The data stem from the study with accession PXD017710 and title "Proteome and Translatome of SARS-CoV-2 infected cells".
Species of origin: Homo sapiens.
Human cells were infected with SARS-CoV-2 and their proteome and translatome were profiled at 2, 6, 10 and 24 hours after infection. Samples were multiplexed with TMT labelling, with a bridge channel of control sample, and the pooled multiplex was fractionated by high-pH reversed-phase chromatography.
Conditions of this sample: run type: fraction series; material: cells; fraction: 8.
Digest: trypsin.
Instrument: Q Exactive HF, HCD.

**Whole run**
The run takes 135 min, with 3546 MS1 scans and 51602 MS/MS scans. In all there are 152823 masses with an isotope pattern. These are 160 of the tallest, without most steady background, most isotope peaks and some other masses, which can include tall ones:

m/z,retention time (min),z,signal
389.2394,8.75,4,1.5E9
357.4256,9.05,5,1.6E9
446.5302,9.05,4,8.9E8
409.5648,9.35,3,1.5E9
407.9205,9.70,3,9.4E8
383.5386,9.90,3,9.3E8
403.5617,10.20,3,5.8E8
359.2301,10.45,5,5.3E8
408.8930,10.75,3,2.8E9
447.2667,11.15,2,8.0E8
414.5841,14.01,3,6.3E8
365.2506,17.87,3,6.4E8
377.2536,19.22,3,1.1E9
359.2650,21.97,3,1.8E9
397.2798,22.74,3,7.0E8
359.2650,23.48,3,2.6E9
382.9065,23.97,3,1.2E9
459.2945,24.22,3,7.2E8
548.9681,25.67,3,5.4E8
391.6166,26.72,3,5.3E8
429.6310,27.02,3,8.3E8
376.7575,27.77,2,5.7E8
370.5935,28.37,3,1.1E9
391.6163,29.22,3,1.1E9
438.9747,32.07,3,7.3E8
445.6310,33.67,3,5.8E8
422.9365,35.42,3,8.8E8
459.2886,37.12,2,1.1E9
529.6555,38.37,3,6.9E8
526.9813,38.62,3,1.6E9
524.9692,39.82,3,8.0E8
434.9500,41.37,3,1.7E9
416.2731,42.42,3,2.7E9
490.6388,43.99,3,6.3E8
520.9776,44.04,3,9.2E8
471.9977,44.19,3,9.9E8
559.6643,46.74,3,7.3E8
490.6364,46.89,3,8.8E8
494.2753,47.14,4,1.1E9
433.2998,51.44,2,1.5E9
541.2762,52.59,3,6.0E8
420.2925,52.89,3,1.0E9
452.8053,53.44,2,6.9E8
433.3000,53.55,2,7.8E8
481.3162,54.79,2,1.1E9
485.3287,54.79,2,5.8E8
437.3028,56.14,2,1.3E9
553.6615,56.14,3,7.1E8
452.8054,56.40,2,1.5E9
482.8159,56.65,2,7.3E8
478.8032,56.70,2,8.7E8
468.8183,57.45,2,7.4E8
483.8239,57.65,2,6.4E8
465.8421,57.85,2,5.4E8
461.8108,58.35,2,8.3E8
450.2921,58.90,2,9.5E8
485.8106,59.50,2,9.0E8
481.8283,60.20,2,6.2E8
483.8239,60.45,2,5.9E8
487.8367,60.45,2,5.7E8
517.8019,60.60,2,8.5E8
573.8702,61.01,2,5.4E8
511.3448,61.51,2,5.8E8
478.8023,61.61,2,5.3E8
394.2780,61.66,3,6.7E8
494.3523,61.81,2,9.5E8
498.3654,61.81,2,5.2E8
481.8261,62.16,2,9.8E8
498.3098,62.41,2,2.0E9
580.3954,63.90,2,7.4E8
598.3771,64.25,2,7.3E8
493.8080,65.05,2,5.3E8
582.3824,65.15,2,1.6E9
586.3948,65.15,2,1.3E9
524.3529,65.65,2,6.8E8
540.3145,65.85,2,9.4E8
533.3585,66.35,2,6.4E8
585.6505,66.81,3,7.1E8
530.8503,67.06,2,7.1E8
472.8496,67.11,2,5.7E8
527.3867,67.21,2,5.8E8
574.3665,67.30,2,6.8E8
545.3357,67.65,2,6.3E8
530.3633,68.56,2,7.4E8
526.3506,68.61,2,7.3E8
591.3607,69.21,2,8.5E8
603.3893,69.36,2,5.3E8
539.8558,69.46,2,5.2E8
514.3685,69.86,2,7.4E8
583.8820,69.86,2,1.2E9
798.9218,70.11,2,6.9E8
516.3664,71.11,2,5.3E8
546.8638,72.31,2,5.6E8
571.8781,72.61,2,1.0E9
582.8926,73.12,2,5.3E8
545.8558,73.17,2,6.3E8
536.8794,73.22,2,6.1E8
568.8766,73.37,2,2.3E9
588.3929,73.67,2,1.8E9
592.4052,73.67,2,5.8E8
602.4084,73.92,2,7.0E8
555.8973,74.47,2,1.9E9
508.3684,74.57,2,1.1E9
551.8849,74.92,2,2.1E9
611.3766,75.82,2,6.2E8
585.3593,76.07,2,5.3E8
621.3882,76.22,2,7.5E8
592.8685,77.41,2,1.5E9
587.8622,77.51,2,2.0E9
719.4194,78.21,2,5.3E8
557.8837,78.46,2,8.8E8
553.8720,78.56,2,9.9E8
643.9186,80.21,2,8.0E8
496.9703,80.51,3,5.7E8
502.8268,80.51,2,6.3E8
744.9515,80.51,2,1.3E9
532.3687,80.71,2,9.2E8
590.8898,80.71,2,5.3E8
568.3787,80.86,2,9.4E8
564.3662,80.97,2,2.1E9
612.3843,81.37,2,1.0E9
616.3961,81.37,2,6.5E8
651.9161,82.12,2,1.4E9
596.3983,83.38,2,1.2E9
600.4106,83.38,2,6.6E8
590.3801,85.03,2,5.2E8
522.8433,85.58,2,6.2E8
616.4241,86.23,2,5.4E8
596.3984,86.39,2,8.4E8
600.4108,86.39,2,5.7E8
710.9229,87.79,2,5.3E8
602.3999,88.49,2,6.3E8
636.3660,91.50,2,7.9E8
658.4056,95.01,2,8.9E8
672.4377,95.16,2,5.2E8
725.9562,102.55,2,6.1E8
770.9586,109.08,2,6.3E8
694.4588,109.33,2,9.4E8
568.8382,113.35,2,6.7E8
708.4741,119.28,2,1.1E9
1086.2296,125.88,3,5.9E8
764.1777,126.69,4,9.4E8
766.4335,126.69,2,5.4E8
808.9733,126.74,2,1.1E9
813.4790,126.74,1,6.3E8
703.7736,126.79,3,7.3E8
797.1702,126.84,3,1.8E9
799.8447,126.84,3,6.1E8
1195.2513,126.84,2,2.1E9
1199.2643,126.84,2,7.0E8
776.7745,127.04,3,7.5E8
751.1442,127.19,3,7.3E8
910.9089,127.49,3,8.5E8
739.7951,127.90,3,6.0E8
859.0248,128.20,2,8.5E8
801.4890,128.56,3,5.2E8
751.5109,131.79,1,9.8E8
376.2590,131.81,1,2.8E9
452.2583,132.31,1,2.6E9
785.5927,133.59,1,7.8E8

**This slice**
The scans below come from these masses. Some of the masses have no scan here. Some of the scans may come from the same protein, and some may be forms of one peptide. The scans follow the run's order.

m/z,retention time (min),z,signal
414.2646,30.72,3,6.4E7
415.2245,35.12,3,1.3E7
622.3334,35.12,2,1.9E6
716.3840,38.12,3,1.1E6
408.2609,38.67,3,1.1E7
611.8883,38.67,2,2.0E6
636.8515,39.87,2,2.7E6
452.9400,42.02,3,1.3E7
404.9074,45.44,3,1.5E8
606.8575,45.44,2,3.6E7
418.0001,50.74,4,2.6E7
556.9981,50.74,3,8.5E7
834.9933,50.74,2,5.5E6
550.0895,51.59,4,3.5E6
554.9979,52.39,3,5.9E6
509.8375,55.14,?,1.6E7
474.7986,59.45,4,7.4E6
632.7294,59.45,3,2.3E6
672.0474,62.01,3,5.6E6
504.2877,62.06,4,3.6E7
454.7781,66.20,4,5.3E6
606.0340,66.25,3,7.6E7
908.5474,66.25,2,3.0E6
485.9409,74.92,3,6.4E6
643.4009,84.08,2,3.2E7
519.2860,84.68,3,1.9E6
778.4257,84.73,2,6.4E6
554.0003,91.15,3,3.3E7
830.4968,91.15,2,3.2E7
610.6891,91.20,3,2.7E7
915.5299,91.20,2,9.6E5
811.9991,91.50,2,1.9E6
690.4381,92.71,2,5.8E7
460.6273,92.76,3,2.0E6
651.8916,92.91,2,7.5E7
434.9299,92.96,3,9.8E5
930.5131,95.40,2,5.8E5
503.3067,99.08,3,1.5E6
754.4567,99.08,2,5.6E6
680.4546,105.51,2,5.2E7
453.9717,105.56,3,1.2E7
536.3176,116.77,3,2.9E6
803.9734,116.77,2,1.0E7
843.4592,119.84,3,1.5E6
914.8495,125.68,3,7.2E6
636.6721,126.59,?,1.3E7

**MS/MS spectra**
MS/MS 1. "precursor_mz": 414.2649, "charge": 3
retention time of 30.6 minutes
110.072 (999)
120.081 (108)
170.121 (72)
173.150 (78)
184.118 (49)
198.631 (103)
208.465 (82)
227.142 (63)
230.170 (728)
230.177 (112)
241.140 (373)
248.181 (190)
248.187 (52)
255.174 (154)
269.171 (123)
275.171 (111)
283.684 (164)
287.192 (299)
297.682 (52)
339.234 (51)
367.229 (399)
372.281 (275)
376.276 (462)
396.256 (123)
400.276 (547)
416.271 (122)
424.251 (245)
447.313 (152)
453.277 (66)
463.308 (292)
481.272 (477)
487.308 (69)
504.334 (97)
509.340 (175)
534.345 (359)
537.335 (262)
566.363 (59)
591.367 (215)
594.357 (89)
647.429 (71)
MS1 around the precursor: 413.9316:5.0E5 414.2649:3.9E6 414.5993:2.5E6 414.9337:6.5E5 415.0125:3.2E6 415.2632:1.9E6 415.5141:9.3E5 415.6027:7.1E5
Top hit: [+229.1629]-HNLLASK[+229.1629]
Confidence: 75%
Alternatives: [+229.1629]-GHLSGLAK[+229.1629] (20%)
Ion assignments under the best match:
ion	m/z
immonium H	110.072
cleaved tag	230.170
b2	481.272
y1	376.276
b1	367.229
b2++	241.140
y3	534.345
y2	463.308
b6-H2O++	424.251
b3	594.357
y4	647.429
a2	453.277
a3	566.363
b3++	297.682
a1	339.234
b1++	184.118

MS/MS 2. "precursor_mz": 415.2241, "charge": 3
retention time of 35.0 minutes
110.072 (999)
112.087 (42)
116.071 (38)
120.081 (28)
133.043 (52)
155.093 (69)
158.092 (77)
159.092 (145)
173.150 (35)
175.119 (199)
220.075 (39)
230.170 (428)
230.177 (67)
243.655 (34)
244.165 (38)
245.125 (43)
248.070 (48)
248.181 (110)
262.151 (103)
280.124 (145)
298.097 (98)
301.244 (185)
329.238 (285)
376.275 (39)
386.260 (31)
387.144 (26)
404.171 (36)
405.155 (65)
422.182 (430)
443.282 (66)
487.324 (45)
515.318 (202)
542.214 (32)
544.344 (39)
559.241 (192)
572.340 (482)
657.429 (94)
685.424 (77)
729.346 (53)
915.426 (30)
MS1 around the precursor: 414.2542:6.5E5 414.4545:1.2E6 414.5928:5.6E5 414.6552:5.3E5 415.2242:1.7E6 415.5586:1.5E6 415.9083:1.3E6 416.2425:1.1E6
Top hit: [+229.1629]-VWGLHC[+57.0215]SR
Confidence: 99%
Ion assignments:
ion	m/z
immonium H	110.072
b3	572.340
y3	422.182
cleaved tag	230.170
b1	329.238
b2	515.318
y1	175.119
y4	559.241
a1	301.244
y4++	280.124
immonium W	159.092
y2	262.151
int(HC[+57.0215])	298.097
a4	657.429
y1-NH3	158.092
b4	685.424
y3-NH3	405.155
y6	729.346
immonium C(cam)	133.043
int(C[+57.0215]S)	248.070
a2	487.324
y2-NH3	245.125
immonium R-NH3	112.087
a3	544.344
int(C[+57.0215]S-CO)	220.075
y3-H2O	404.171
y4-NH3	542.214
y7	915.426

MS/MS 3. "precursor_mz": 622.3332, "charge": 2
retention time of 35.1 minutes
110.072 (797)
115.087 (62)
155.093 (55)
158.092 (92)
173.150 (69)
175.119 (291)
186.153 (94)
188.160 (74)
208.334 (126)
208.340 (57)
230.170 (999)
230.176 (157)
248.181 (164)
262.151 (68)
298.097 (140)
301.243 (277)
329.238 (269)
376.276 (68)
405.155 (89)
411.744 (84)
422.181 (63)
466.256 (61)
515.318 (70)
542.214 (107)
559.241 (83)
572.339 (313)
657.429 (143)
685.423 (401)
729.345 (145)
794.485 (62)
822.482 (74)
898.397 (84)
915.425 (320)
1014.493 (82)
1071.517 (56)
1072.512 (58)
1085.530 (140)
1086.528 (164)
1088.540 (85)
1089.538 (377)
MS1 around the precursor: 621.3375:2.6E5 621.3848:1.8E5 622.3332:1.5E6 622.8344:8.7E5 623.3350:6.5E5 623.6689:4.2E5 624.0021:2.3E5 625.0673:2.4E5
Same neutral mass as scan 2, at another charge and at about the same time. The peaks in common include that scan's b3, b4, y1, y2, y3, y4, y6 and y7.
Top hit: [+229.1629]-VWGLHC[+57.0215]SR
Confidence: 99%
Ion assignments:
ion	m/z
cleaved tag	230.170
immonium H	110.072
b4	685.423
y7	915.425
b3	572.339
y1	175.119
a1	301.243
b1	329.238
y6	729.345
a4	657.429
int(HC[+57.0215])	298.097
y4-NH3	542.214
y1-NH3	158.092
y3-NH3	405.155
y7-NH3	898.397
b5++	411.744
y4	559.241
b5	822.482
b2	515.318
y2	262.151
y3	422.181
a5	794.485

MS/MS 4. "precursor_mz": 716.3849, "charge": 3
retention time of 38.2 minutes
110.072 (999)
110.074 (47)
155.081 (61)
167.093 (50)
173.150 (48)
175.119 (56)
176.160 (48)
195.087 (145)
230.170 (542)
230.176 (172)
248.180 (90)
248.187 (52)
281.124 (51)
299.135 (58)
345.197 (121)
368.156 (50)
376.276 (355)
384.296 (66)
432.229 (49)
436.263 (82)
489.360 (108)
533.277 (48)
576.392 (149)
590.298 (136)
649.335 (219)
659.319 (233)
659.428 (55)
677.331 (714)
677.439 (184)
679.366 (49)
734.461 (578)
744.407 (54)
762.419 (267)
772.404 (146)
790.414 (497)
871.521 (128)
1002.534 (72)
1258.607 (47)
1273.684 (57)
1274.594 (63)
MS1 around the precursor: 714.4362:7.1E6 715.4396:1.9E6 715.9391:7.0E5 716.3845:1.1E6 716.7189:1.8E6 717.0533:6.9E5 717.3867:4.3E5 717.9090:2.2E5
Top hit: [+229.1629]-DSTGSLPGSGSTHGTSLK[+229.1629]
Confidence: 99%
Ion assignments:
ion	m/z
immonium H	110.072
b5	677.331
y5	734.461
cleaved tag	230.170
b6	790.414
y1	376.276
a6	762.419
b5-H2O	659.319
a5	649.335
y4	677.439
y3	576.392
b6-H2O	772.404
int(HG)	195.087
b4	590.298
y6	871.521
b1	345.197
y2	489.360
y6++	436.263
int(PG)	155.081
int(PGSG)	299.135
y4-H2O	659.428
int(HG-CO)	167.093
b2	432.229
y12++	679.366
b3	533.277
b12-H2O	1258.607

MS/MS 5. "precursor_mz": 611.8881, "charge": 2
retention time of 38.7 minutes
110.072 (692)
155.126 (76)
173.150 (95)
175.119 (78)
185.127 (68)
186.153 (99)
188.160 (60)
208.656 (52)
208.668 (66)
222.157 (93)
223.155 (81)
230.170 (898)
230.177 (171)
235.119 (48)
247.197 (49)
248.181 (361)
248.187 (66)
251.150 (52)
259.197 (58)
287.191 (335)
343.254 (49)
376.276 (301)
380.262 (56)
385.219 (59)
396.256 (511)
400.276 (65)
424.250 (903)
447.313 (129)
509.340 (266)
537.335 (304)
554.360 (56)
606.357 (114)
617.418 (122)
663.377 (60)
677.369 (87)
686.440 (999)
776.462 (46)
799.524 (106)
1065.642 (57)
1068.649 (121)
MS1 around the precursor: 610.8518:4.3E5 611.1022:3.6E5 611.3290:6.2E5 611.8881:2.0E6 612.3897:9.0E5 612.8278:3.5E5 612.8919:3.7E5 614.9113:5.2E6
Top hit: [+229.1629]-GHLS[-18.0106]GLAK[+229.1629]
Confidence: 90%
Ion assignments:
ion	m/z
y5	686.440
b2	424.250
cleaved tag	230.170
immonium H	110.072
a2	396.256
b1	287.191
b3	537.335
y1	376.276
a3	509.340
y2	447.313
y4	617.418
b4	606.357
y6	799.524
int(HL-CO)	223.155
int(LA)	185.127
b5	663.377
a1	259.197
int(HL)	251.150
b6	776.462

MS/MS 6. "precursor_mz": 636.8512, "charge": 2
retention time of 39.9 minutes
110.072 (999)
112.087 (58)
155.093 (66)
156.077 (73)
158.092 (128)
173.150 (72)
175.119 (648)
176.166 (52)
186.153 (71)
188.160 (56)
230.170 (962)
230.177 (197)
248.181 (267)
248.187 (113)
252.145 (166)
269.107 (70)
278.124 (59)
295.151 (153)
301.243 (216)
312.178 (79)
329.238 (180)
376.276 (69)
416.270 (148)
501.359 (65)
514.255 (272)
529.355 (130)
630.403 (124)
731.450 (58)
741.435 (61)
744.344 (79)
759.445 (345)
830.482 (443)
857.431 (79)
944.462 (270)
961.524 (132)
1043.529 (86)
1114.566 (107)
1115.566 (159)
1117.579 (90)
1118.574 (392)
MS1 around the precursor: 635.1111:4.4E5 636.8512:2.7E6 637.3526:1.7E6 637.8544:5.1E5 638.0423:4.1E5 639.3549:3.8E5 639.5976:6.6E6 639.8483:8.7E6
Top hit: [+229.1629]-VSITEAMHR
Confidence: 99%
Ion assignments:
ion	m/z
immonium H	110.072
cleaved tag	230.170
y1	175.119
b6	830.482
b5	759.445
y4	514.255
y8	944.462
a1	301.243
b1	329.238
y2-NH3	295.151
b2	416.270
b7	961.524
b3	529.355
y1-NH3	158.092
b4	630.403
y2	312.178
y6	744.344
y7	857.431
int(MH)	269.107
a3	501.359
b5-H2O	741.435
immonium R-NH3	112.087
a5	731.450

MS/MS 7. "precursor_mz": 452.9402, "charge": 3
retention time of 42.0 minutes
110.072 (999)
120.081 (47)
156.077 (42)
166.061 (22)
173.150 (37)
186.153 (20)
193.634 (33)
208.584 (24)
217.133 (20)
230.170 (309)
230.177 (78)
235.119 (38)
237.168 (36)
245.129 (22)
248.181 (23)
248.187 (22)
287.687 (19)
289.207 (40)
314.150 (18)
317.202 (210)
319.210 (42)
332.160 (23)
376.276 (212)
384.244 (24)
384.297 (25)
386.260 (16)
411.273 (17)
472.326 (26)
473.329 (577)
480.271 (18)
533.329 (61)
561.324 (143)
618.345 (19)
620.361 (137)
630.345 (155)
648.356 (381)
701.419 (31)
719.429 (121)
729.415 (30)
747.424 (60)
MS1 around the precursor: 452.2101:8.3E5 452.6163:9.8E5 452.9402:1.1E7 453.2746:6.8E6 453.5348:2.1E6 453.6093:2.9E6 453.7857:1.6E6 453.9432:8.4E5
Top hit: [+229.1629]-SPFSVHPK[+229.1629]
Confidence: 99%
Ion assignments:
ion	m/z
immonium H	110.072
y2	473.329
b4	648.356
cleaved tag	230.170
y1	376.276
b1	317.202
b4-H2O	630.345
b3	561.324
a4	620.361
a5	719.429
a3	533.329
b5	747.424
immonium F	120.081
a1	289.207
int(HP)	235.119
y2++	237.168
b5-H2O	729.415
int(PFS)	332.160
int(PF)	245.129
int(PF-CO)	217.133
int(PFS-H2O)	314.150
a2	386.260

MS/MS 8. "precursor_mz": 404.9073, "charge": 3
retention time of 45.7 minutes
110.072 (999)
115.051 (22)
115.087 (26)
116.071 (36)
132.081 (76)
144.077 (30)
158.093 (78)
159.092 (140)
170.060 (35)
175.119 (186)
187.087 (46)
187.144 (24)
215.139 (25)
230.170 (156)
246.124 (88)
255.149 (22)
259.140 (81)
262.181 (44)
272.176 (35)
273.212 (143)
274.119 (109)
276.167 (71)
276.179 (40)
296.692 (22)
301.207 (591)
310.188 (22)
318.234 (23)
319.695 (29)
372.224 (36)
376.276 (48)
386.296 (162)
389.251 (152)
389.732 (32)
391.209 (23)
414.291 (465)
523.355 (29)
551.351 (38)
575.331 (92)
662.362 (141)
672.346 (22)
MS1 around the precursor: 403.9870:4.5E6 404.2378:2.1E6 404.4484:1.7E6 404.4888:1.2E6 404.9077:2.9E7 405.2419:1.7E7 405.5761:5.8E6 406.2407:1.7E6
Top hit: [+229.1629]-AIHSWLTR
Confidence: 99%
Ion assignments:
ion	m/z
immonium H	110.072
b1	301.207
b2	414.291
y1	175.119
a2	386.296
cleaved tag	230.170
y3	389.251
a1	273.212
y5	662.362
immonium W	159.092
int(SW)	274.119
y4	575.331
int(SW-CO)	246.124
y2-NH3	259.140
y1-NH3	158.093
y2	276.167
b3++	276.179
b3	551.351
y3-NH3	372.224
b4++	319.695
a3	523.355
int(LT)	215.139
int(LT-CO)	187.144
y6-H2O++	391.209

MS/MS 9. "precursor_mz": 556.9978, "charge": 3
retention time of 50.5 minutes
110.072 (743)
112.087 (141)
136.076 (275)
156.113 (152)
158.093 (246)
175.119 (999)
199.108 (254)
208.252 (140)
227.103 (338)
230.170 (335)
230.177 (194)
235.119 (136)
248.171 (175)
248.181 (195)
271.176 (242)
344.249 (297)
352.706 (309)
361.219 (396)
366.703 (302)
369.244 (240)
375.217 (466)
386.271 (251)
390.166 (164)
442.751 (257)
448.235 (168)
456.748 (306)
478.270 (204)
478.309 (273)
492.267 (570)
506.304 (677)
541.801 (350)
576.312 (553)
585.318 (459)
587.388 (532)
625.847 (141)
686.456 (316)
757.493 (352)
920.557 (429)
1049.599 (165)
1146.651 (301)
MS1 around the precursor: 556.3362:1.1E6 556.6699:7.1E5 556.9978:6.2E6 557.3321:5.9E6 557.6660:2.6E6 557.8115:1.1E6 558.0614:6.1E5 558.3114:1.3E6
Top hit: [+229.1629]-RHPEYAVSVLLR
Confidence: 99%
Ion assignments:
ion	m/z
y1	175.119
immonium H	110.072
b2-NH3	506.304
b6++	492.267
b8-H2O++	576.312
y5	587.388
b4++	375.217
b8++	585.318
y8	920.557
y7	757.493
b7++	541.801
int(PE)	227.103
cleaved tag	230.170
y6	686.456
b5++	456.748
b4-NH3++	366.703
y10	1146.651
immonium Y	136.076
int(PE-CO)	199.108
b1	386.271
y1-NH3	158.093
y2-NH3	271.176
b5-NH3++	448.235
y9	1049.599
int(PEY)	390.166
b9-H2O++	625.847
immonium R-NH3	112.087
int(HP)	235.119

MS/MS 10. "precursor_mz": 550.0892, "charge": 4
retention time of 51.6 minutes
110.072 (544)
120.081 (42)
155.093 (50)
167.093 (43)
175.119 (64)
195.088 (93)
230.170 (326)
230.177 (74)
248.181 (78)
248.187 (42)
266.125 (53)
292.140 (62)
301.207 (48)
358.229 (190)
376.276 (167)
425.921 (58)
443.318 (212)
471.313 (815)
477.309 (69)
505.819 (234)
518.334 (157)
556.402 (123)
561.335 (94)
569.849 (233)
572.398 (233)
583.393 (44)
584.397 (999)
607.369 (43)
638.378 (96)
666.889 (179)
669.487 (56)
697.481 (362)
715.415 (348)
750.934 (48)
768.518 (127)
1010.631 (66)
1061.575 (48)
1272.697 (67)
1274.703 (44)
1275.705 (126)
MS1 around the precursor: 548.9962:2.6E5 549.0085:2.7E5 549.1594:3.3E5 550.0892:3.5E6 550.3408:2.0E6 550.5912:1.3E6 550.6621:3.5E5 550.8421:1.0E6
Top hit: [+229.1629]-AGLLLAPGHQGPQRPVK[+229.1629]
Confidence: 99%
Ion assignments:
ion	m/z
b4	584.397
b3	471.313
immonium H	110.072
b5	697.481
y11++	715.415
cleaved tag	230.170
y7++	505.819
y3	572.398
y8++	569.849
a3	443.318
b2	358.229
y10++	666.889
y1	376.276
b6	768.518
a4	556.402
y9++	638.378
y8-NH3++	561.335
int(GH)	195.088
y6++	477.309
y7	1010.631
int(PGH)	292.140
y9+++	425.921
a5	669.487
int(HQ)	266.125
y12++	750.934
b1	301.207
int(GH-CO)	167.093

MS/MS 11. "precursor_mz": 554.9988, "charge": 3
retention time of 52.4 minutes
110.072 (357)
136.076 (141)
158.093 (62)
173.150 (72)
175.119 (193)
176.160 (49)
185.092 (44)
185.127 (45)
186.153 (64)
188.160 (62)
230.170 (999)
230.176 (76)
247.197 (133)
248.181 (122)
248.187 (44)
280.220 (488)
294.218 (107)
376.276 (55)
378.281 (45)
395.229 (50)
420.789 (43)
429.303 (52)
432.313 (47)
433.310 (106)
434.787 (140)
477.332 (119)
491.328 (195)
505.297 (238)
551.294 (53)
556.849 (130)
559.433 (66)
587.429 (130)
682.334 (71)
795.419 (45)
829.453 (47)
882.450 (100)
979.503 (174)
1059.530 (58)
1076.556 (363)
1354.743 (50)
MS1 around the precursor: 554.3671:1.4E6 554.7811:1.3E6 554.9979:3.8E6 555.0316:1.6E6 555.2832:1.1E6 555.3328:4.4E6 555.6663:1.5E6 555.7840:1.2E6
Top hit: [+229.1629]-K[+229.1629]PPSLMYNVR
Confidence: 99%
Ion assignments:
ion	m/z
cleaved tag	230.170
y9	1076.556
b5++	491.328
y1	175.119
y8	979.503
immonium Y	136.076
b4++	434.787
b6++	556.849
b1	587.429
b1++	294.218
y7	882.450
y5	682.334
a1	559.433
y1-NH3	158.093
y9-NH3	1059.530
y4	551.294
int(PPSL)	395.229
y6	795.419

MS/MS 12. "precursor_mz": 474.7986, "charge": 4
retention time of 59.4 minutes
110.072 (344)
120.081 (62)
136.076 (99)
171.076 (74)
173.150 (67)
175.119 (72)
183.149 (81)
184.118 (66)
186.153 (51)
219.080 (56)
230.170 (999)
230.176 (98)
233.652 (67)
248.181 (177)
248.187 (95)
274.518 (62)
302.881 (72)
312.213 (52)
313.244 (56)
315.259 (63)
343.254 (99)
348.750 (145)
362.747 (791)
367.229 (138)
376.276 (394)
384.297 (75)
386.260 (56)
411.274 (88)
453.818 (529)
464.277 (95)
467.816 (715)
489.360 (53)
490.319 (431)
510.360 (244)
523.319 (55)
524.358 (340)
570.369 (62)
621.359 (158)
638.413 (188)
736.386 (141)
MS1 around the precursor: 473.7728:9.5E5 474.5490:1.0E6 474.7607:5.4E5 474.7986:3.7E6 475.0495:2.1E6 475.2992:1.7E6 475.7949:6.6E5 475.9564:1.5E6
Top hit: [+229.1629]-HK[+229.1629]PLLIDMNK[+229.1629]
Confidence: 99%
Ion assignments:
ion	m/z
cleaved tag	230.170
b2++	362.747
b4++	467.816
y2	490.319
y1	376.276
immonium H	110.072
b5++	524.358
b7++	638.413
y3	621.359
y4	736.386
b1	367.229
b3++	411.274
b1++	184.118
b3+++	274.518
b4+++	312.213

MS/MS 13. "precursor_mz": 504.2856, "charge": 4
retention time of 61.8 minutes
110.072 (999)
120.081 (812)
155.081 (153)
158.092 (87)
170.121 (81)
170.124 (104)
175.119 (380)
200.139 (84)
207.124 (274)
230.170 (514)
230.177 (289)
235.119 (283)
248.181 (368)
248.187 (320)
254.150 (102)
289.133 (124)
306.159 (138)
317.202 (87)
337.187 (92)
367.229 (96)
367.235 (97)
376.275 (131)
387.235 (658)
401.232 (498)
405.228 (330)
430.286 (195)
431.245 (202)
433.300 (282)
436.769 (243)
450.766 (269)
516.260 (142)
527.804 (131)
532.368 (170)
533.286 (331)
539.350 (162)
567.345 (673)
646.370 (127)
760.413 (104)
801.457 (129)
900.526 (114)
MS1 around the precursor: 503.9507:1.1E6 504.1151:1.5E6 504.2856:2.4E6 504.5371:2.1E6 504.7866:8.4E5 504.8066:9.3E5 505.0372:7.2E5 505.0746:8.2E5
Top hit: [+229.1629]-SLHPHVPGVTNLQVMR
Confidence: 99%
Ion assignments:
ion	m/z
immonium H	110.072
b3	567.345
cleaved tag	230.170
b5++	401.232
y1	175.119
y4	533.286
y3	405.228
int(HP)	235.119
int(HP-CO)	207.124
b6++	450.766
b2	430.286
a3	539.350
int(PG)	155.081
y4-NH3	516.260
y2	306.159
b8++	527.804
b5	801.457
y5	646.370
y2-NH3	289.133
b6	900.526
y6	760.413
int(VPG)	254.150
y1-NH3	158.092
b1	317.202

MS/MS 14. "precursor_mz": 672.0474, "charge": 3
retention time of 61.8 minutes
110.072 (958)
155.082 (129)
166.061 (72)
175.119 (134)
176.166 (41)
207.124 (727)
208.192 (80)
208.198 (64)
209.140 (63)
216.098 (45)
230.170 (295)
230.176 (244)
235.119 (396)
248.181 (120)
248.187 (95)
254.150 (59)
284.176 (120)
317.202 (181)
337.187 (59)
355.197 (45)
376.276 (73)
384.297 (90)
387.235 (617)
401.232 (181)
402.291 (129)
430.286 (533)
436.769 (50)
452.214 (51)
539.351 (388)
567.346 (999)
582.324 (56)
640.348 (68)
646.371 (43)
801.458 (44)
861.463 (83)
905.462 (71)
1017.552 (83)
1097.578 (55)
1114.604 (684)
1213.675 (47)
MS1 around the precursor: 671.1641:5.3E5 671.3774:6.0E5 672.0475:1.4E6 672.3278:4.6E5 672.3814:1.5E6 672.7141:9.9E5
Same neutral mass as scan 13, in a different charge state and at about the same time. Recurring here: that scan's b1, b2, b3, b5, b5++, y1 and y5.
Top hit: [+229.1629]-SLHPHVPGVTNLQVMR
Confidence: 99%
Ion assignments:
ion	m/z
b3	567.346
immonium H	110.072
int(HP-CO)	207.124
y10	1114.604
b2	430.286
int(HP)	235.119
a3	539.351
cleaved tag	230.170
b1	317.202
b5++	401.232
y1	175.119
a2	402.291
int(PG)	155.082
b3++	284.176
y7	861.463
y9	1017.552
int(VPG)	254.150
int(PGVTNL)	582.324
y10-NH3	1097.578
y11	1213.675
int(PGVT)	355.197
int(TN)	216.098
b5	801.458
y5	646.371

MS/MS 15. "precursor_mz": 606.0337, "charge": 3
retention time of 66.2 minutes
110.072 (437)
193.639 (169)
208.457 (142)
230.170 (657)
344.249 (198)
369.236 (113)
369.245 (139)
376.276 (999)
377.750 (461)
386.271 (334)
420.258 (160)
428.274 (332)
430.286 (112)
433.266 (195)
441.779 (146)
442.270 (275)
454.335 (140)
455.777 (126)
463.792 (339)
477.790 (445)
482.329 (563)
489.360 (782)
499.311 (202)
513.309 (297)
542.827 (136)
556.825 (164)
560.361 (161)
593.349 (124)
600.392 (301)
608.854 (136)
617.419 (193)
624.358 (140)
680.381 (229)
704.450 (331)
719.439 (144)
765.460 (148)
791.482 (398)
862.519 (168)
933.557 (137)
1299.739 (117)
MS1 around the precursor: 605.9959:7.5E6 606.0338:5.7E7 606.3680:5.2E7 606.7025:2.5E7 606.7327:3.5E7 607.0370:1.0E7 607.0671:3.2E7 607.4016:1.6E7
Top hit: [+229.1629]-RIPWTAASSQLK[+229.1629]
Confidence: 99%
Ion assignments:
ion	m/z
y1	376.276
y2	489.360
cleaved tag	230.170
b2-NH3	482.329
b6++	477.790
y5	791.482
b1	386.271
y4	704.450
y3-NH3	600.392
b7++	513.309
b5++	442.270
b5-H2O++	433.266
y3	617.419
b1++	193.639
y6	862.519
b8++	556.825
b4-NH3	765.460
y7	933.557

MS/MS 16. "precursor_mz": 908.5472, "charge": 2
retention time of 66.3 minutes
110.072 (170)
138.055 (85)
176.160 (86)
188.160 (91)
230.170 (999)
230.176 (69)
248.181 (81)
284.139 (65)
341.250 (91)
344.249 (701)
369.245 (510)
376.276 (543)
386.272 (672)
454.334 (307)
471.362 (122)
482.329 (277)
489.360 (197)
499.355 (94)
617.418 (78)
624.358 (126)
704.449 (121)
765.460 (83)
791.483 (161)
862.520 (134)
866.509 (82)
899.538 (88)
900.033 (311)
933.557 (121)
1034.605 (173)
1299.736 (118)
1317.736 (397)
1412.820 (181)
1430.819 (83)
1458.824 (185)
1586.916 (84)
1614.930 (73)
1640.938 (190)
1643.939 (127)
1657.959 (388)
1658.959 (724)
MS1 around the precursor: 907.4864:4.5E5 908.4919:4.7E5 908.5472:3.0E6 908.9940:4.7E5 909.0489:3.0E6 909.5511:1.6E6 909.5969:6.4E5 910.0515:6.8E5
The same neutral mass as scan 15, in a different charge state and at about the same time. The peaks in common include that scan's b1, y1, y2, y3, y4, y5, y6 and y7.
Top hit: [+229.1629]-RIPWTAASSQLK[+229.1629]
Confidence: 99%
Ion assignments:
ion	m/z
cleaved tag	230.170
b1	386.272
y1	376.276
y10	1317.736
parent-NH3++	900.033
b2-NH3	482.329
y2	489.360
y11-H2O	1412.820
y8	1034.605
y5	791.483
y6	862.520
a2	471.362
y7	933.557
y4	704.449
y10-H2O	1299.736
b2	499.355
parent-H2O++	899.538
y11	1430.819
b4-NH3	765.460
b5-NH3	866.509
y3	617.418
int(PW)	284.139

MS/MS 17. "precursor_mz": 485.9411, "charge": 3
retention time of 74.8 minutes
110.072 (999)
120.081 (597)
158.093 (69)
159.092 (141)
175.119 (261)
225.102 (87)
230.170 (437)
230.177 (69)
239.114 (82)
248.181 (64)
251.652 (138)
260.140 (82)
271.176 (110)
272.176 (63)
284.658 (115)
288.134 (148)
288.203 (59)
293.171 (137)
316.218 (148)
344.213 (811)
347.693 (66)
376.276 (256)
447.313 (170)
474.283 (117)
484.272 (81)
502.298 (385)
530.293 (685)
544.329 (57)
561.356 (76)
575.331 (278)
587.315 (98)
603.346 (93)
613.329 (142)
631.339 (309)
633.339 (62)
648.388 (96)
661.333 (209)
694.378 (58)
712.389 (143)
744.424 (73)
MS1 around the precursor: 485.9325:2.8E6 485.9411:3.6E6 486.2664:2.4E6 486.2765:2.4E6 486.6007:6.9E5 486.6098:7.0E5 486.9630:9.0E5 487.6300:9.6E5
Top hit: [+229.1629]-NWTIHTWIR
Confidence: 99%
Ion assignments:
ion	m/z
immonium H	110.072
b1	344.213
b2	530.293
cleaved tag	230.170
a2	502.298
b3	631.339
y4	575.331
y1	175.119
a1	316.218
int(WT)	288.134
y5	712.389
b3-H2O	613.329
immonium W	159.092
y3	474.283
y2-NH3	271.176
a3	603.346
int(HT)	239.114
int(WT-CO)	260.140
b4	744.424
y1-NH3	158.093
y5-H2O++	347.693
y2	288.203
y5-H2O	694.378

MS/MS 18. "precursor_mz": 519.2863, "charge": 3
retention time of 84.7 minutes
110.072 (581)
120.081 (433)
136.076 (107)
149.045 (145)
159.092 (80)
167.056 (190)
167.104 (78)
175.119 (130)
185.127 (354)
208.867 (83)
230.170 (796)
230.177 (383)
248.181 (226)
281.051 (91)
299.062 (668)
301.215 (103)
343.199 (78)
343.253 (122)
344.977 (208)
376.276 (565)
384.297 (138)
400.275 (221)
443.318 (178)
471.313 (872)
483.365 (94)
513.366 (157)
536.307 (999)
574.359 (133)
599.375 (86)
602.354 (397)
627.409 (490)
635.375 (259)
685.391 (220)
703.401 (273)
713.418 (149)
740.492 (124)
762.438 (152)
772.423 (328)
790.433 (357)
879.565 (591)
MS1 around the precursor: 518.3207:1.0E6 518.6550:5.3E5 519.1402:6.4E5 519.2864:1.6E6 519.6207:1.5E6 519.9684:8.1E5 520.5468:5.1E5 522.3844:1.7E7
Top hit: [+229.1629]-LGAMTSMVC[+57.0215]K[+229.1629]
Confidence: 99%
Ion assignments:
ion	m/z
y2	536.307
b3	471.313
cleaved tag	230.170
y1	376.276
b4	602.354
b6	790.433
b6-H2O	772.423
b5	703.401
y3	635.375
b2	400.275
b5-H2O	685.391
a3	443.318
a6	762.438
a4	574.359
b1	343.253

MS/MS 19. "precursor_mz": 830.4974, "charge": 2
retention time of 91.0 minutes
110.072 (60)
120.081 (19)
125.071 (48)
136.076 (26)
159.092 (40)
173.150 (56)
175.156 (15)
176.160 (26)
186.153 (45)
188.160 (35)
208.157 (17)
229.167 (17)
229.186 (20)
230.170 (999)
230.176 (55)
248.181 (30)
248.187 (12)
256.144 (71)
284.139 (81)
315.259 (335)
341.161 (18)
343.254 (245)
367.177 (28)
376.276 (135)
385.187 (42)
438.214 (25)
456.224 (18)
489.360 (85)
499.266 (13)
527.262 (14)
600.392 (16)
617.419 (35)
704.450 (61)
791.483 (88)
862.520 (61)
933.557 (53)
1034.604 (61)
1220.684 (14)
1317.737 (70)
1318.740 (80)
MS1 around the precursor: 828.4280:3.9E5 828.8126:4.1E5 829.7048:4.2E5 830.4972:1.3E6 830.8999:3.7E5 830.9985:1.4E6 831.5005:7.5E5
Relative to scan 15, the neutral mass is about 156.10 Da lighter. The peaks in common include that scan's y1, y2, y3, y4, y5, y6 and y7.
Top hit: [+229.1629]-IPWTAASSQLK[+229.1629]
Confidence: 99%
Ion assignments:
ion	m/z
cleaved tag	230.170
a1	315.259
b1	343.254
y1	376.276
y5	791.483
y2	489.360
int(PW)	284.139
y10 isotope	1318.740
int(PW-CO)	256.144
y10	1317.737
y6	862.520
y4	704.450
y8	1034.604
y7	933.557
int(PWT)	385.187
immonium W	159.092
y3	617.419
int(PWT-H2O)	367.177
int(PWTA)	456.224
y3-NH3	600.392
y9	1220.684
int(PWTAA)	527.262

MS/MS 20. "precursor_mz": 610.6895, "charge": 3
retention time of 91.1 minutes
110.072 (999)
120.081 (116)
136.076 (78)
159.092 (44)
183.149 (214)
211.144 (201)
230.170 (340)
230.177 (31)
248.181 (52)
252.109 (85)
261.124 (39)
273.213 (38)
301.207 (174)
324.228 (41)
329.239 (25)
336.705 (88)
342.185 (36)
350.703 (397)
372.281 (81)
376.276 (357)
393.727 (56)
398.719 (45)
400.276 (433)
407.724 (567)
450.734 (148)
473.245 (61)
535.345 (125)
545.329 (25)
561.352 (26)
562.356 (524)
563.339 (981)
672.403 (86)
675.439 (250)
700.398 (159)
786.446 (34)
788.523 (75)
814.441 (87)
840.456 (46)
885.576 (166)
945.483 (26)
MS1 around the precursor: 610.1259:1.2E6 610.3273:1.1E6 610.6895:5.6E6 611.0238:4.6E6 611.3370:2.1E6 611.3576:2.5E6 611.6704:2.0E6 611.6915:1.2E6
Top hit: [+229.1629]-AVYHNMPLIWK[+229.1629]
Confidence: 99%
Ion assignments:
ion	m/z
immonium H	110.072
b3	563.339
b5++	407.724
y2	562.356
b2	400.276
b4++	350.703
y1	376.276
cleaved tag	230.170
y3	675.439
int(PL-CO)	183.149
int(PL)	211.144
b1	301.207
y5	885.576
b4	700.398
a3	535.345
b5	814.441
a4	672.403
int(HN)	252.109
a2	372.281
immonium Y	136.076
y4	788.523
b6++	473.245
b5-H2O++	398.719
immonium W	159.092
int(PLI)	324.228
a1	273.213
int(MPL)	342.185
a5	786.446
b6	945.483
b3-H2O	545.329

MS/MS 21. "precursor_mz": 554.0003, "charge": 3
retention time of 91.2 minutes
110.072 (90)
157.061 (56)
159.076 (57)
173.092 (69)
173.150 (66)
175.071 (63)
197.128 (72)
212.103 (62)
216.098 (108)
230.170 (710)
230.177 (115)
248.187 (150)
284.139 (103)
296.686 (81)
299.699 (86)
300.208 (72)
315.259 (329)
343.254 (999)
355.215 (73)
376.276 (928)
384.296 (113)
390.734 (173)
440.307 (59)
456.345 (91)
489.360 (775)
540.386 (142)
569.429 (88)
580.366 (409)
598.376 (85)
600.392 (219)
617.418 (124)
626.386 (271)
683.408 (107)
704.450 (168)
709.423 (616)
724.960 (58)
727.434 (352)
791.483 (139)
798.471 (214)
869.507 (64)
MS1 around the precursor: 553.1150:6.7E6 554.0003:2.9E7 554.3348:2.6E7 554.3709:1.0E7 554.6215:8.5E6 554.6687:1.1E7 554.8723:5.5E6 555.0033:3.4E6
Same neutral mass as scan 19, in a different charge state and at about the same time. The peaks in common include scan 19's b1, y1, y2, y3, y4 and y5.
Top hit: [+229.1629]-IPWTAASSQLK[+229.1629]
Confidence: 99%
Ion assignments:
ion	m/z
b1	343.254
y1	376.276
y2	489.360
cleaved tag	230.170
b4-H2O	709.423
b4	727.434
a1	315.259
b3	626.386
y3-NH3	600.392
b5	798.471
y4	704.450
y5	791.483
y3	617.418
int(SQ)	216.098
int(PW)	284.139
int(TA)	173.092
b6	869.507
int(SS)	175.071
b2	440.307
int(AS)	159.076
int(SS-H2O)	157.061

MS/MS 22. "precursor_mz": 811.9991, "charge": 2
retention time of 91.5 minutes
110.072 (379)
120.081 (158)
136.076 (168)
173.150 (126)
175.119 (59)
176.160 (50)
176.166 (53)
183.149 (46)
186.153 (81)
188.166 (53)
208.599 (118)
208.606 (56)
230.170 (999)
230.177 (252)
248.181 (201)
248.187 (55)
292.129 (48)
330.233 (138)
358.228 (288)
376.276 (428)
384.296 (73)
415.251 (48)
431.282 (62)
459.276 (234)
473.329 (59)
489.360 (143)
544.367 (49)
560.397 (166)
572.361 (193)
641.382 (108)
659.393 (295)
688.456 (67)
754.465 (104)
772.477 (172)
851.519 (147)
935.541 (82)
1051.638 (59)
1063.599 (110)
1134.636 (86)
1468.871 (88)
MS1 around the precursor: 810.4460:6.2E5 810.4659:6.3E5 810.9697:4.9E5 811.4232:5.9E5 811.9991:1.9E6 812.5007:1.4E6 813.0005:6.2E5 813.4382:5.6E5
Top hit: [+229.1629]-QTLSIYQALK[+229.1629]
Confidence: 99%
Ion assignments:
ion	m/z
cleaved tag	230.170
y1	376.276
b4	659.393
b1	358.228
b2	459.276
b3	572.361
b5	772.477
immonium Y	136.076
y3	560.397
y5	851.519
y2	489.360
a1	330.233
b7	1063.599
b4-H2O	641.382
b5-H2O	754.465
b8	1134.636
b6	935.541
y4	688.456
a2	431.282
y7	1051.638
a3	544.367
int(YQ)	292.129

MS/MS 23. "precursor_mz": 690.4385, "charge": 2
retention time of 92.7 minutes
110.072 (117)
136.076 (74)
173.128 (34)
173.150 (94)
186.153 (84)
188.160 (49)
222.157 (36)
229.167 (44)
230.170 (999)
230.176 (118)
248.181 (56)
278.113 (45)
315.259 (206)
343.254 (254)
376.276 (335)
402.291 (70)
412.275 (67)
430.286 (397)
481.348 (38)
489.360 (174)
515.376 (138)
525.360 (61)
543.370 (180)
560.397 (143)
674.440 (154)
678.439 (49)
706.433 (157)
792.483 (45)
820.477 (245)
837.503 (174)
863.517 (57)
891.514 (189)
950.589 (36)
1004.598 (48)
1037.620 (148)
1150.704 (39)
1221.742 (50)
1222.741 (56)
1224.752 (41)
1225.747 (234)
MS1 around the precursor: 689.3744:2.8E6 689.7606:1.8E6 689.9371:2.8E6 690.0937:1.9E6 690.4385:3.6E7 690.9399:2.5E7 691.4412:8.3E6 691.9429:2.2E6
Top hit: [+229.1629]-LSIYNALK[+229.1629]
Confidence: 99%
Ion assignments:
ion	m/z
cleaved tag	230.170
b2	430.286
y1	376.276
b1	343.254
b5	820.477
a1	315.259
b6	891.514
b3	543.370
y5	837.503
y2	489.360
b4	706.433
y4	674.440
y7	1037.620
y3	560.397
a3	515.376
immonium Y	136.076
a2	402.291
b2-H2O	412.275
b3-H2O	525.360
a6	863.517
a4	678.439
b7	1004.598
a5	792.483
int(YN)	278.113
y6	950.589

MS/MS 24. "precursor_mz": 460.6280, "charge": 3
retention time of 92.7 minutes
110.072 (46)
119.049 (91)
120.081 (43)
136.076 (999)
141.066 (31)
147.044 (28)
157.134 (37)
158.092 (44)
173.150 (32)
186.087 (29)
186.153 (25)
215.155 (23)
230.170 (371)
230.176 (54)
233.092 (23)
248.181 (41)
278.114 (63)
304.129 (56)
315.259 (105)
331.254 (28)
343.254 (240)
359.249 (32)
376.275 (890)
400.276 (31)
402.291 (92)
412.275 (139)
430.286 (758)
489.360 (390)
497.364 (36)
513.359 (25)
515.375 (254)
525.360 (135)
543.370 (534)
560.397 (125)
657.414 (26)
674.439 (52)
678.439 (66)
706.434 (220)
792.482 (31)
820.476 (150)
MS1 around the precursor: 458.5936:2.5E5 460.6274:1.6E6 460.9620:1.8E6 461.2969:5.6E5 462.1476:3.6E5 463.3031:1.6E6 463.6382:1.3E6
Same neutral mass as scan 23, at another charge and at about the same time. The peaks in common include scan 23's b2, b3, b4, b5, y1, y2, y3 and y4.
Top hit: [+229.1629]-LSIYNALK[+229.1629]
Confidence: 99%
Ion assignments:
ion	m/z
immonium Y	136.076
y1	376.275
b2	430.286
b3	543.370
y2	489.360
cleaved tag	230.170
a3	515.375
b1	343.254
b4	706.434
b5	820.476
b2-H2O	412.275
b3-H2O	525.360
y3	560.397
a1	315.259
a2	402.291
a4	678.439
int(YN)	278.114
y4	674.439
int(NA-CO)	158.092
y1-NH3	359.249
a5	792.482
int(NA)	186.087
y4-NH3	657.414

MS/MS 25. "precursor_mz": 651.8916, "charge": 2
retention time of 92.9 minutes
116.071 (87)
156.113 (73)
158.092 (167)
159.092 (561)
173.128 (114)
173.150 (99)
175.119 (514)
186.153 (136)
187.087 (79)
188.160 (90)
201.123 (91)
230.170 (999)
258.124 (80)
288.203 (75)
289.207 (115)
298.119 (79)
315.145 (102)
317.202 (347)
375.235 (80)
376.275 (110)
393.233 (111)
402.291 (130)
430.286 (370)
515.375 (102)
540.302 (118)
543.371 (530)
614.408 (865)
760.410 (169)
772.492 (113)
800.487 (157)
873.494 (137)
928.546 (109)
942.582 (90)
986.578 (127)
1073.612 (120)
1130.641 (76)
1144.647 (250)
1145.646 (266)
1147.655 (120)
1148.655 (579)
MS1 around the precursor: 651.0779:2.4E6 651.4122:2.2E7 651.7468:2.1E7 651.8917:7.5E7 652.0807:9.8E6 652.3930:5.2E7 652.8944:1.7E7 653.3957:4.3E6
Top hit: [+229.1629]-SLLAWQSLR
Confidence: 99%
Ion assignments:
ion	m/z
cleaved tag	230.170
b4	614.408
immonium W	159.092
b3	543.371
y1	175.119
b2	430.286
b1	317.202
y6	760.410
y1-NH3	158.092
b5	800.487
y7	873.494
a2	402.291
y8	986.578
a1	289.207
int(SL-CO)	173.128
a5	772.492
b6	928.546
int(WQ)	315.145
a3	515.375
int(SL)	201.123
int(AW)	258.124
y3	375.235
y2	288.203

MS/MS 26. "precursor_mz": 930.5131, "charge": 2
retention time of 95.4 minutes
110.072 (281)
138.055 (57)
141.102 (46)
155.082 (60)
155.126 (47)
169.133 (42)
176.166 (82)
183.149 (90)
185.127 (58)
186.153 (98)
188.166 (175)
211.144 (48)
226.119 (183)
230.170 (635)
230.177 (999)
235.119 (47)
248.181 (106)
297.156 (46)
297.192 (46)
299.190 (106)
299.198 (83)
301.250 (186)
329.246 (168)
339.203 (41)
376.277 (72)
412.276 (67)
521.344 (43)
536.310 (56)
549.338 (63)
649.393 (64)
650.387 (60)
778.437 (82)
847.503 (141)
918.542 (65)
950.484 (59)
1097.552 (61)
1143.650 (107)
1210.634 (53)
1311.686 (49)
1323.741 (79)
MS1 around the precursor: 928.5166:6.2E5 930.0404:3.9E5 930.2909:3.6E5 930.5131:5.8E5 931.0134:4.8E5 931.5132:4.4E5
Top hit: [+229.1629]-S[-18.0106]LHTLFGDELC[+57.0215]K[+229.1629]
Confidence: 90%
Ion assignments:
ion	m/z
cleaved tag	230.170
immonium H	110.072
b1	299.190
y4	778.437
y1	376.277
b2	412.276
y3	649.393
b3	549.338
y7	1097.552
b4	650.387
y6	950.484
y2	536.310
y8	1210.634
y9	1311.686
a3	521.344

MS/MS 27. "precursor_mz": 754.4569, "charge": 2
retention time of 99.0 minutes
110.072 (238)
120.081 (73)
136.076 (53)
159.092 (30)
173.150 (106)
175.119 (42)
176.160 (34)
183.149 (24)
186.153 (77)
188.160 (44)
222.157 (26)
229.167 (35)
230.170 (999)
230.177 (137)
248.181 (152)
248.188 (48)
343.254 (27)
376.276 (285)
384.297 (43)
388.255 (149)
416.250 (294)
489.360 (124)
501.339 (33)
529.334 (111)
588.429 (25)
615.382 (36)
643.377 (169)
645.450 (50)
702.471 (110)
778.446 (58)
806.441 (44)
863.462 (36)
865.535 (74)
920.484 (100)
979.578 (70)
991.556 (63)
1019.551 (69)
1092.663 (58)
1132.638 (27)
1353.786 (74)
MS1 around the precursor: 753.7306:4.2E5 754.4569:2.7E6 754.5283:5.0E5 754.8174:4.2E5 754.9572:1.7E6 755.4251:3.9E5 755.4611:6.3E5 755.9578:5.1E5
Top hit: [+229.1629]-WLNYGGVIK[+229.1629]
Confidence: 99%
Ion assignments:
ion	m/z
cleaved tag	230.170
b1	416.250
y1	376.276
b3	643.377
a1	388.255
y2	489.360
b2	529.334
y5	702.471
b6	920.484
y6	865.535
y7	979.578
b7	1019.551
a7	991.556
a4	778.446
y8	1092.663
immonium Y	136.076
y4	645.450
b4	806.441
b5	863.462
a3	615.382
a2	501.339
immonium W	159.092
b8	1132.638
y3	588.429

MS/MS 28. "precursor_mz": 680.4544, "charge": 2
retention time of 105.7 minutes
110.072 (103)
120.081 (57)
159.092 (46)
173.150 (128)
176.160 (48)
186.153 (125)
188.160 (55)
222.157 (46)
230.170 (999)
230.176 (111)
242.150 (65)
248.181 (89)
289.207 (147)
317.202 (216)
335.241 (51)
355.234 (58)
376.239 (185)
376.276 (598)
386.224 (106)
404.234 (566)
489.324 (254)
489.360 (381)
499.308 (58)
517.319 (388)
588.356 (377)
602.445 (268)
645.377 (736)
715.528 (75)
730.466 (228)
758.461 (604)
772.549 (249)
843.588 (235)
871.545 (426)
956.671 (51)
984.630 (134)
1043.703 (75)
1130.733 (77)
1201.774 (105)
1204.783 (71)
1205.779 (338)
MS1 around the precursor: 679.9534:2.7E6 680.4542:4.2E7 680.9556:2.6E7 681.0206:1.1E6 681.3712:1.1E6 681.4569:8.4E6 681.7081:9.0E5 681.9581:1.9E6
Top hit: [+229.1629]-SSIAGLLLK[+229.1629]
Confidence: 99%
Ion assignments:
ion	m/z
cleaved tag	230.170
b5	645.377
b6	758.461
y1	376.276
b2	404.234
b7	871.545
b3	517.319
y2	489.360
b4	588.356
y3	602.445
a3	489.324
y5	772.549
y6	843.588
a6	730.466
b1	317.202
a2	376.239
a1	289.207
b8	984.630
b2-H2O	386.224
y4	715.528
y8	1043.703
int(IAG)	242.150
b3-H2O	499.308
int(IAGL)	355.234
y7	956.671

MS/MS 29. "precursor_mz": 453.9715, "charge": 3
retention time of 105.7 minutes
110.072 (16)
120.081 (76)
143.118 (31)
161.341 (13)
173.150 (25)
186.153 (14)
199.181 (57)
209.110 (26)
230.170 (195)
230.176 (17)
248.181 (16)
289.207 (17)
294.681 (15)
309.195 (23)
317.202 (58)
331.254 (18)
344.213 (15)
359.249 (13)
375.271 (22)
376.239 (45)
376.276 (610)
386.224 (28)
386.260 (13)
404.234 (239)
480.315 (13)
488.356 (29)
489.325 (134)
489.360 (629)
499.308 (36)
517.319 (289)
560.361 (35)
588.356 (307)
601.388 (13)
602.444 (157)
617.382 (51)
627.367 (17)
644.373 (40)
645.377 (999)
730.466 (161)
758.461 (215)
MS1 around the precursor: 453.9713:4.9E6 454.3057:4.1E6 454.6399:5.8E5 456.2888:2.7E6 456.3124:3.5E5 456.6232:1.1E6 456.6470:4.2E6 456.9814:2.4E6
The same neutral mass as scan 28, in a different charge state and at about the same time. Shared peaks include scan 28's b2, b3, b4, b5, b6, y1, y2 and y3.
Top hit: [+229.1629]-SSIAGLLLK[+229.1629]
Confidence: 99%
Ion assignments:
ion	m/z
b5	645.377
y2	489.360
y1	376.276
b4	588.356
b3	517.319
b2	404.234
b6	758.461
cleaved tag	230.170
a6	730.466
y3	602.444
a3	489.325
b1	317.202
a5	617.382
a2	376.239
b3-H2O	499.308
a4	560.361
b2-H2O	386.224
b5-H2O	627.367
a1	289.207
y1-NH3	359.249

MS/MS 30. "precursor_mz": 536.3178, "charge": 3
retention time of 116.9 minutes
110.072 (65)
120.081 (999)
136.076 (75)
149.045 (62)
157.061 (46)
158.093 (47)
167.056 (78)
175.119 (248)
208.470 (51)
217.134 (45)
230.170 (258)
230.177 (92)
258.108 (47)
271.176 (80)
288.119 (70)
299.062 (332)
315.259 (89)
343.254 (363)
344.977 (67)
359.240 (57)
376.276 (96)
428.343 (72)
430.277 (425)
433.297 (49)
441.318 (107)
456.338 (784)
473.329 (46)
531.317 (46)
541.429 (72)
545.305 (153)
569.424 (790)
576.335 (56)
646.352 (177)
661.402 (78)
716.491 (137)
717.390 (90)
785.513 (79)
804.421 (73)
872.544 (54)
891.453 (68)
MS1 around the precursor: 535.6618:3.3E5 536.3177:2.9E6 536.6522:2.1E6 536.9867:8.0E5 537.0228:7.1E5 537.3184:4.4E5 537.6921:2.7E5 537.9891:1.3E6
Top hit: [+229.1629]-LLLFSSATDAAIR
Confidence: 99%
Ion assignments:
ion	m/z
immonium F	120.081
b3	569.424
b2	456.338
y4	430.277
b1	343.254
cleaved tag	230.170
y1	175.119
y6	646.352
y5	545.305
b4	716.491
y7	717.390
a1	315.259
y2-NH3	271.176
b5-H2O	785.513
y8	804.421
a3	541.429
a2	428.343
int(ATD)	288.119
y9	891.453
y3	359.240
b6-H2O	872.544
y1-NH3	158.093
int(DAA)	258.108

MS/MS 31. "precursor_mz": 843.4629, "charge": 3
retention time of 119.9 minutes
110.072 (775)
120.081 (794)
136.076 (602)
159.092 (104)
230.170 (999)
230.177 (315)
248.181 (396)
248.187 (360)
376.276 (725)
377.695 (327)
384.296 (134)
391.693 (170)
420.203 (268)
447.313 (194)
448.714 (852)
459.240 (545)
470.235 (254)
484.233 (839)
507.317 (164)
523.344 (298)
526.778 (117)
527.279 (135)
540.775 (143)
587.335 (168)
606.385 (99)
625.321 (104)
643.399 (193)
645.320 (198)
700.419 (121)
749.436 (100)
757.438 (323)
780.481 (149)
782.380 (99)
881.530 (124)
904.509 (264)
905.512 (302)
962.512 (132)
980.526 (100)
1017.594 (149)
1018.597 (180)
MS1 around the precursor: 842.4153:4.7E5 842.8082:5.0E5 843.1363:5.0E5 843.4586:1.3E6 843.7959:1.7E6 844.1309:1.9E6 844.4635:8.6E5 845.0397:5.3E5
Top hit: no reliable match

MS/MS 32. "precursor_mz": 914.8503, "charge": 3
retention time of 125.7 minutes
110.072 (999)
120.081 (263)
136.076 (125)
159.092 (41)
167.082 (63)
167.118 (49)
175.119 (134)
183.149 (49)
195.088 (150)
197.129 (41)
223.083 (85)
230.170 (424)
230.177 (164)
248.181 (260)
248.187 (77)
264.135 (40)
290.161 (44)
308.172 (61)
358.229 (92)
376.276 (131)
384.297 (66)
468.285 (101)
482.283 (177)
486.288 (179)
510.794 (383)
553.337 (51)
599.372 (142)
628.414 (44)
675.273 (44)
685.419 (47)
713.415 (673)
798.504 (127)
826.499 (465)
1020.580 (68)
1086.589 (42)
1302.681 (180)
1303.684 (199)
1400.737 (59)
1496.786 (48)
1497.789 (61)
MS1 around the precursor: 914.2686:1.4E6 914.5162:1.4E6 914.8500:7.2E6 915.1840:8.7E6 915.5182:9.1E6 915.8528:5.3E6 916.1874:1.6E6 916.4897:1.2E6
Top hit: [+229.1629]-QQLNIHGLLPPS[-18.0106]FNSQEIQVLR
Confidence: 80%
Alternatives: other (20%)
Ion assignments:
ion	m/z
immonium H	110.072
b4	713.415
b5	826.499
cleaved tag	230.170
b7++	510.794
immonium F	120.081
y11 isotope	1303.684
y11	1302.681
b2	486.288
b6++	482.283
int(HG)	195.088
b3	599.372
y1	175.119
a5	798.504
b1	358.229
b7	1020.580
int(PS[-18.0106])	167.082
y13 isotope	1497.789
int(IHG)	308.172
y13	1496.786
a4	685.419
y5	628.414
y9	1086.589
int(PPS[-18.0106])	264.135

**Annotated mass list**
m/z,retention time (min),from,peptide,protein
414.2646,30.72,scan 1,[+229.1629]-HNLLASK[+229.1629] (uncertain),"SPTBN1, if the peptide is right"
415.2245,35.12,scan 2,[+229.1629]-VWGLHC[+57.0215]SR,TBL3
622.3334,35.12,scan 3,[+229.1629]-VWGLHC[+57.0215]SR,TBL3
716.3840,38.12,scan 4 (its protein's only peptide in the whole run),[+229.1629]-DSTGSLPGSGSTHGTSLK[+229.1629],NCOA2 (rests on one peptide)
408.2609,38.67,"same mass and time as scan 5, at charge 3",[+229.1629]-GHLS[-18.0106]GLAK[+229.1629],PLEC
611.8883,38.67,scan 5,[+229.1629]-GHLS[-18.0106]GLAK[+229.1629],PLEC
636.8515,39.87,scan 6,[+229.1629]-VSITEAMHR,PLEC
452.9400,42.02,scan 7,[+229.1629]-SPFSVHPK[+229.1629],PRIM1
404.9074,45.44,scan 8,[+229.1629]-AIHSWLTR,PSMB4
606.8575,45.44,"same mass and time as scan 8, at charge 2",[+229.1629]-AIHSWLTR,PSMB4
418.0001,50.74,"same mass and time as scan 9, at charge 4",[+229.1629]-RHPEYAVSVLLR,"ALB of Bos taurus, a contaminant"
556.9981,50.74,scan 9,[+229.1629]-RHPEYAVSVLLR,"ALB of Bos taurus, a contaminant"
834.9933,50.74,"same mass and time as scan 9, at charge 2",[+229.1629]-RHPEYAVSVLLR,"ALB of Bos taurus, a contaminant"
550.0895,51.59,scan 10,[+229.1629]-AGLLLAPGHQGPQRPVK[+229.1629],NOA1
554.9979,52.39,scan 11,[+229.1629]-K[+229.1629]PPSLMYNVR,NOA1
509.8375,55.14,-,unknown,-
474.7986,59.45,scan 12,[+229.1629]-HK[+229.1629]PLLIDMNK[+229.1629],PLEC
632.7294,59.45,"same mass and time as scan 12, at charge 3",[+229.1629]-HK[+229.1629]PLLIDMNK[+229.1629],PLEC
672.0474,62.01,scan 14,[+229.1629]-SLHPHVPGVTNLQVMR,PLEC
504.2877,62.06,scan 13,[+229.1629]-SLHPHVPGVTNLQVMR,PLEC
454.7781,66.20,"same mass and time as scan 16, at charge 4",[+229.1629]-RIPWTAASSQLK[+229.1629],SLIRP
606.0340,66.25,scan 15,[+229.1629]-RIPWTAASSQLK[+229.1629],SLIRP
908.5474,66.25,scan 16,[+229.1629]-RIPWTAASSQLK[+229.1629],SLIRP
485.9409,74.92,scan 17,[+229.1629]-NWTIHTWIR,MRPS27
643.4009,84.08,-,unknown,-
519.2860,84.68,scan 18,[+229.1629]-LGAMTSMVC[+57.0215]K[+229.1629],RBKS
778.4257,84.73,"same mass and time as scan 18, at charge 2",[+229.1629]-LGAMTSMVC[+57.0215]K[+229.1629],RBKS
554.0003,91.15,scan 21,[+229.1629]-IPWTAASSQLK[+229.1629],SLIRP
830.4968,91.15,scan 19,[+229.1629]-IPWTAASSQLK[+229.1629],SLIRP
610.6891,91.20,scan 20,[+229.1629]-AVYHNMPLIWK[+229.1629],MRPS27
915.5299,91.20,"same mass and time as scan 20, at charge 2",[+229.1629]-AVYHNMPLIWK[+229.1629],MRPS27
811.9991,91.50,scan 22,[+229.1629]-QTLSIYQALK[+229.1629],PLEC
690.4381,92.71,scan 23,[+229.1629]-LSIYNALK[+229.1629],PLEC
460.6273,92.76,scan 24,[+229.1629]-LSIYNALK[+229.1629],PLEC
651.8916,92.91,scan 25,[+229.1629]-SLLAWQSLR,PLEC
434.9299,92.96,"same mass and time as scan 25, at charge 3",[+229.1629]-SLLAWQSLR,PLEC
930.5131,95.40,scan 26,[+229.1629]-S[-18.0106]LHTLFGDELC[+57.0215]K[+229.1629],"ALB of Bos taurus, a contaminant"
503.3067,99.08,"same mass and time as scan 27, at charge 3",[+229.1629]-WLNYGGVIK[+229.1629],PRIM1
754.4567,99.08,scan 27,[+229.1629]-WLNYGGVIK[+229.1629],PRIM1
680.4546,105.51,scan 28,[+229.1629]-SSIAGLLLK[+229.1629],PLEC
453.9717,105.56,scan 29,[+229.1629]-SSIAGLLLK[+229.1629],PLEC
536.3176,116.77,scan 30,[+229.1629]-LLLFSSATDAAIR,TBL3
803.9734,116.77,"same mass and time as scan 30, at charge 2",[+229.1629]-LLLFSSATDAAIR,TBL3
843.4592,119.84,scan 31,unknown,-
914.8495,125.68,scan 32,[+229.1629]-QQLNIHGLLPPS[-18.0106]FNSQEIQVLR (uncertain),"ME1, if the peptide is right"
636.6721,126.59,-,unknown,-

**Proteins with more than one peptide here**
- Scans 2, 3 and 30: 2 peptides of Transducin beta-like protein 3 (TBL3, Q12788). These scans cover residues 166-178 and 608-615 of its 808 residues.
- Scans 5, 6, 12, 13, 14, 22, 23, 24, 25, 28 and 29: 8 peptides of Plectin (PLEC, Q15149). These scans cover residues 35-50, 337-346, 916-923, 1029-1037, 2833-2841, 3175-3182, 3839-3848 and 4429-4437 of its 4684 residues.
- Scans 7 and 27: 2 peptides of DNA primase small subunit (PRIM1, P49642). These scans cover residues 29-37 and 319-326 of its 420 residues.
- Scans 9 and 26: 2 peptides of Albumin (ALB, P02769, Bos taurus), a common contaminant. These scans cover residues 89-100 and 360-371 of its 607 residues.
- Scans 10 and 11: 2 peptides of Nitric oxide-associated protein 1 (NOA1, Q8NC60). These scans cover residues 275-291 and 681-690 of its 698 residues.
- Scans 15, 16, 19 and 21: 2 peptides of SRA stem-loop-interacting RNA-binding protein, mitochondrial (SLIRP, Q9GZT3). These scans cover residues 25-36 of its 109 residues.
- Scans 17 and 20: 2 peptides of Small ribosomal subunit protein mS27 (MRPS27, Q92552). These scans cover residues 106-114 and 242-252 of its 414 residues.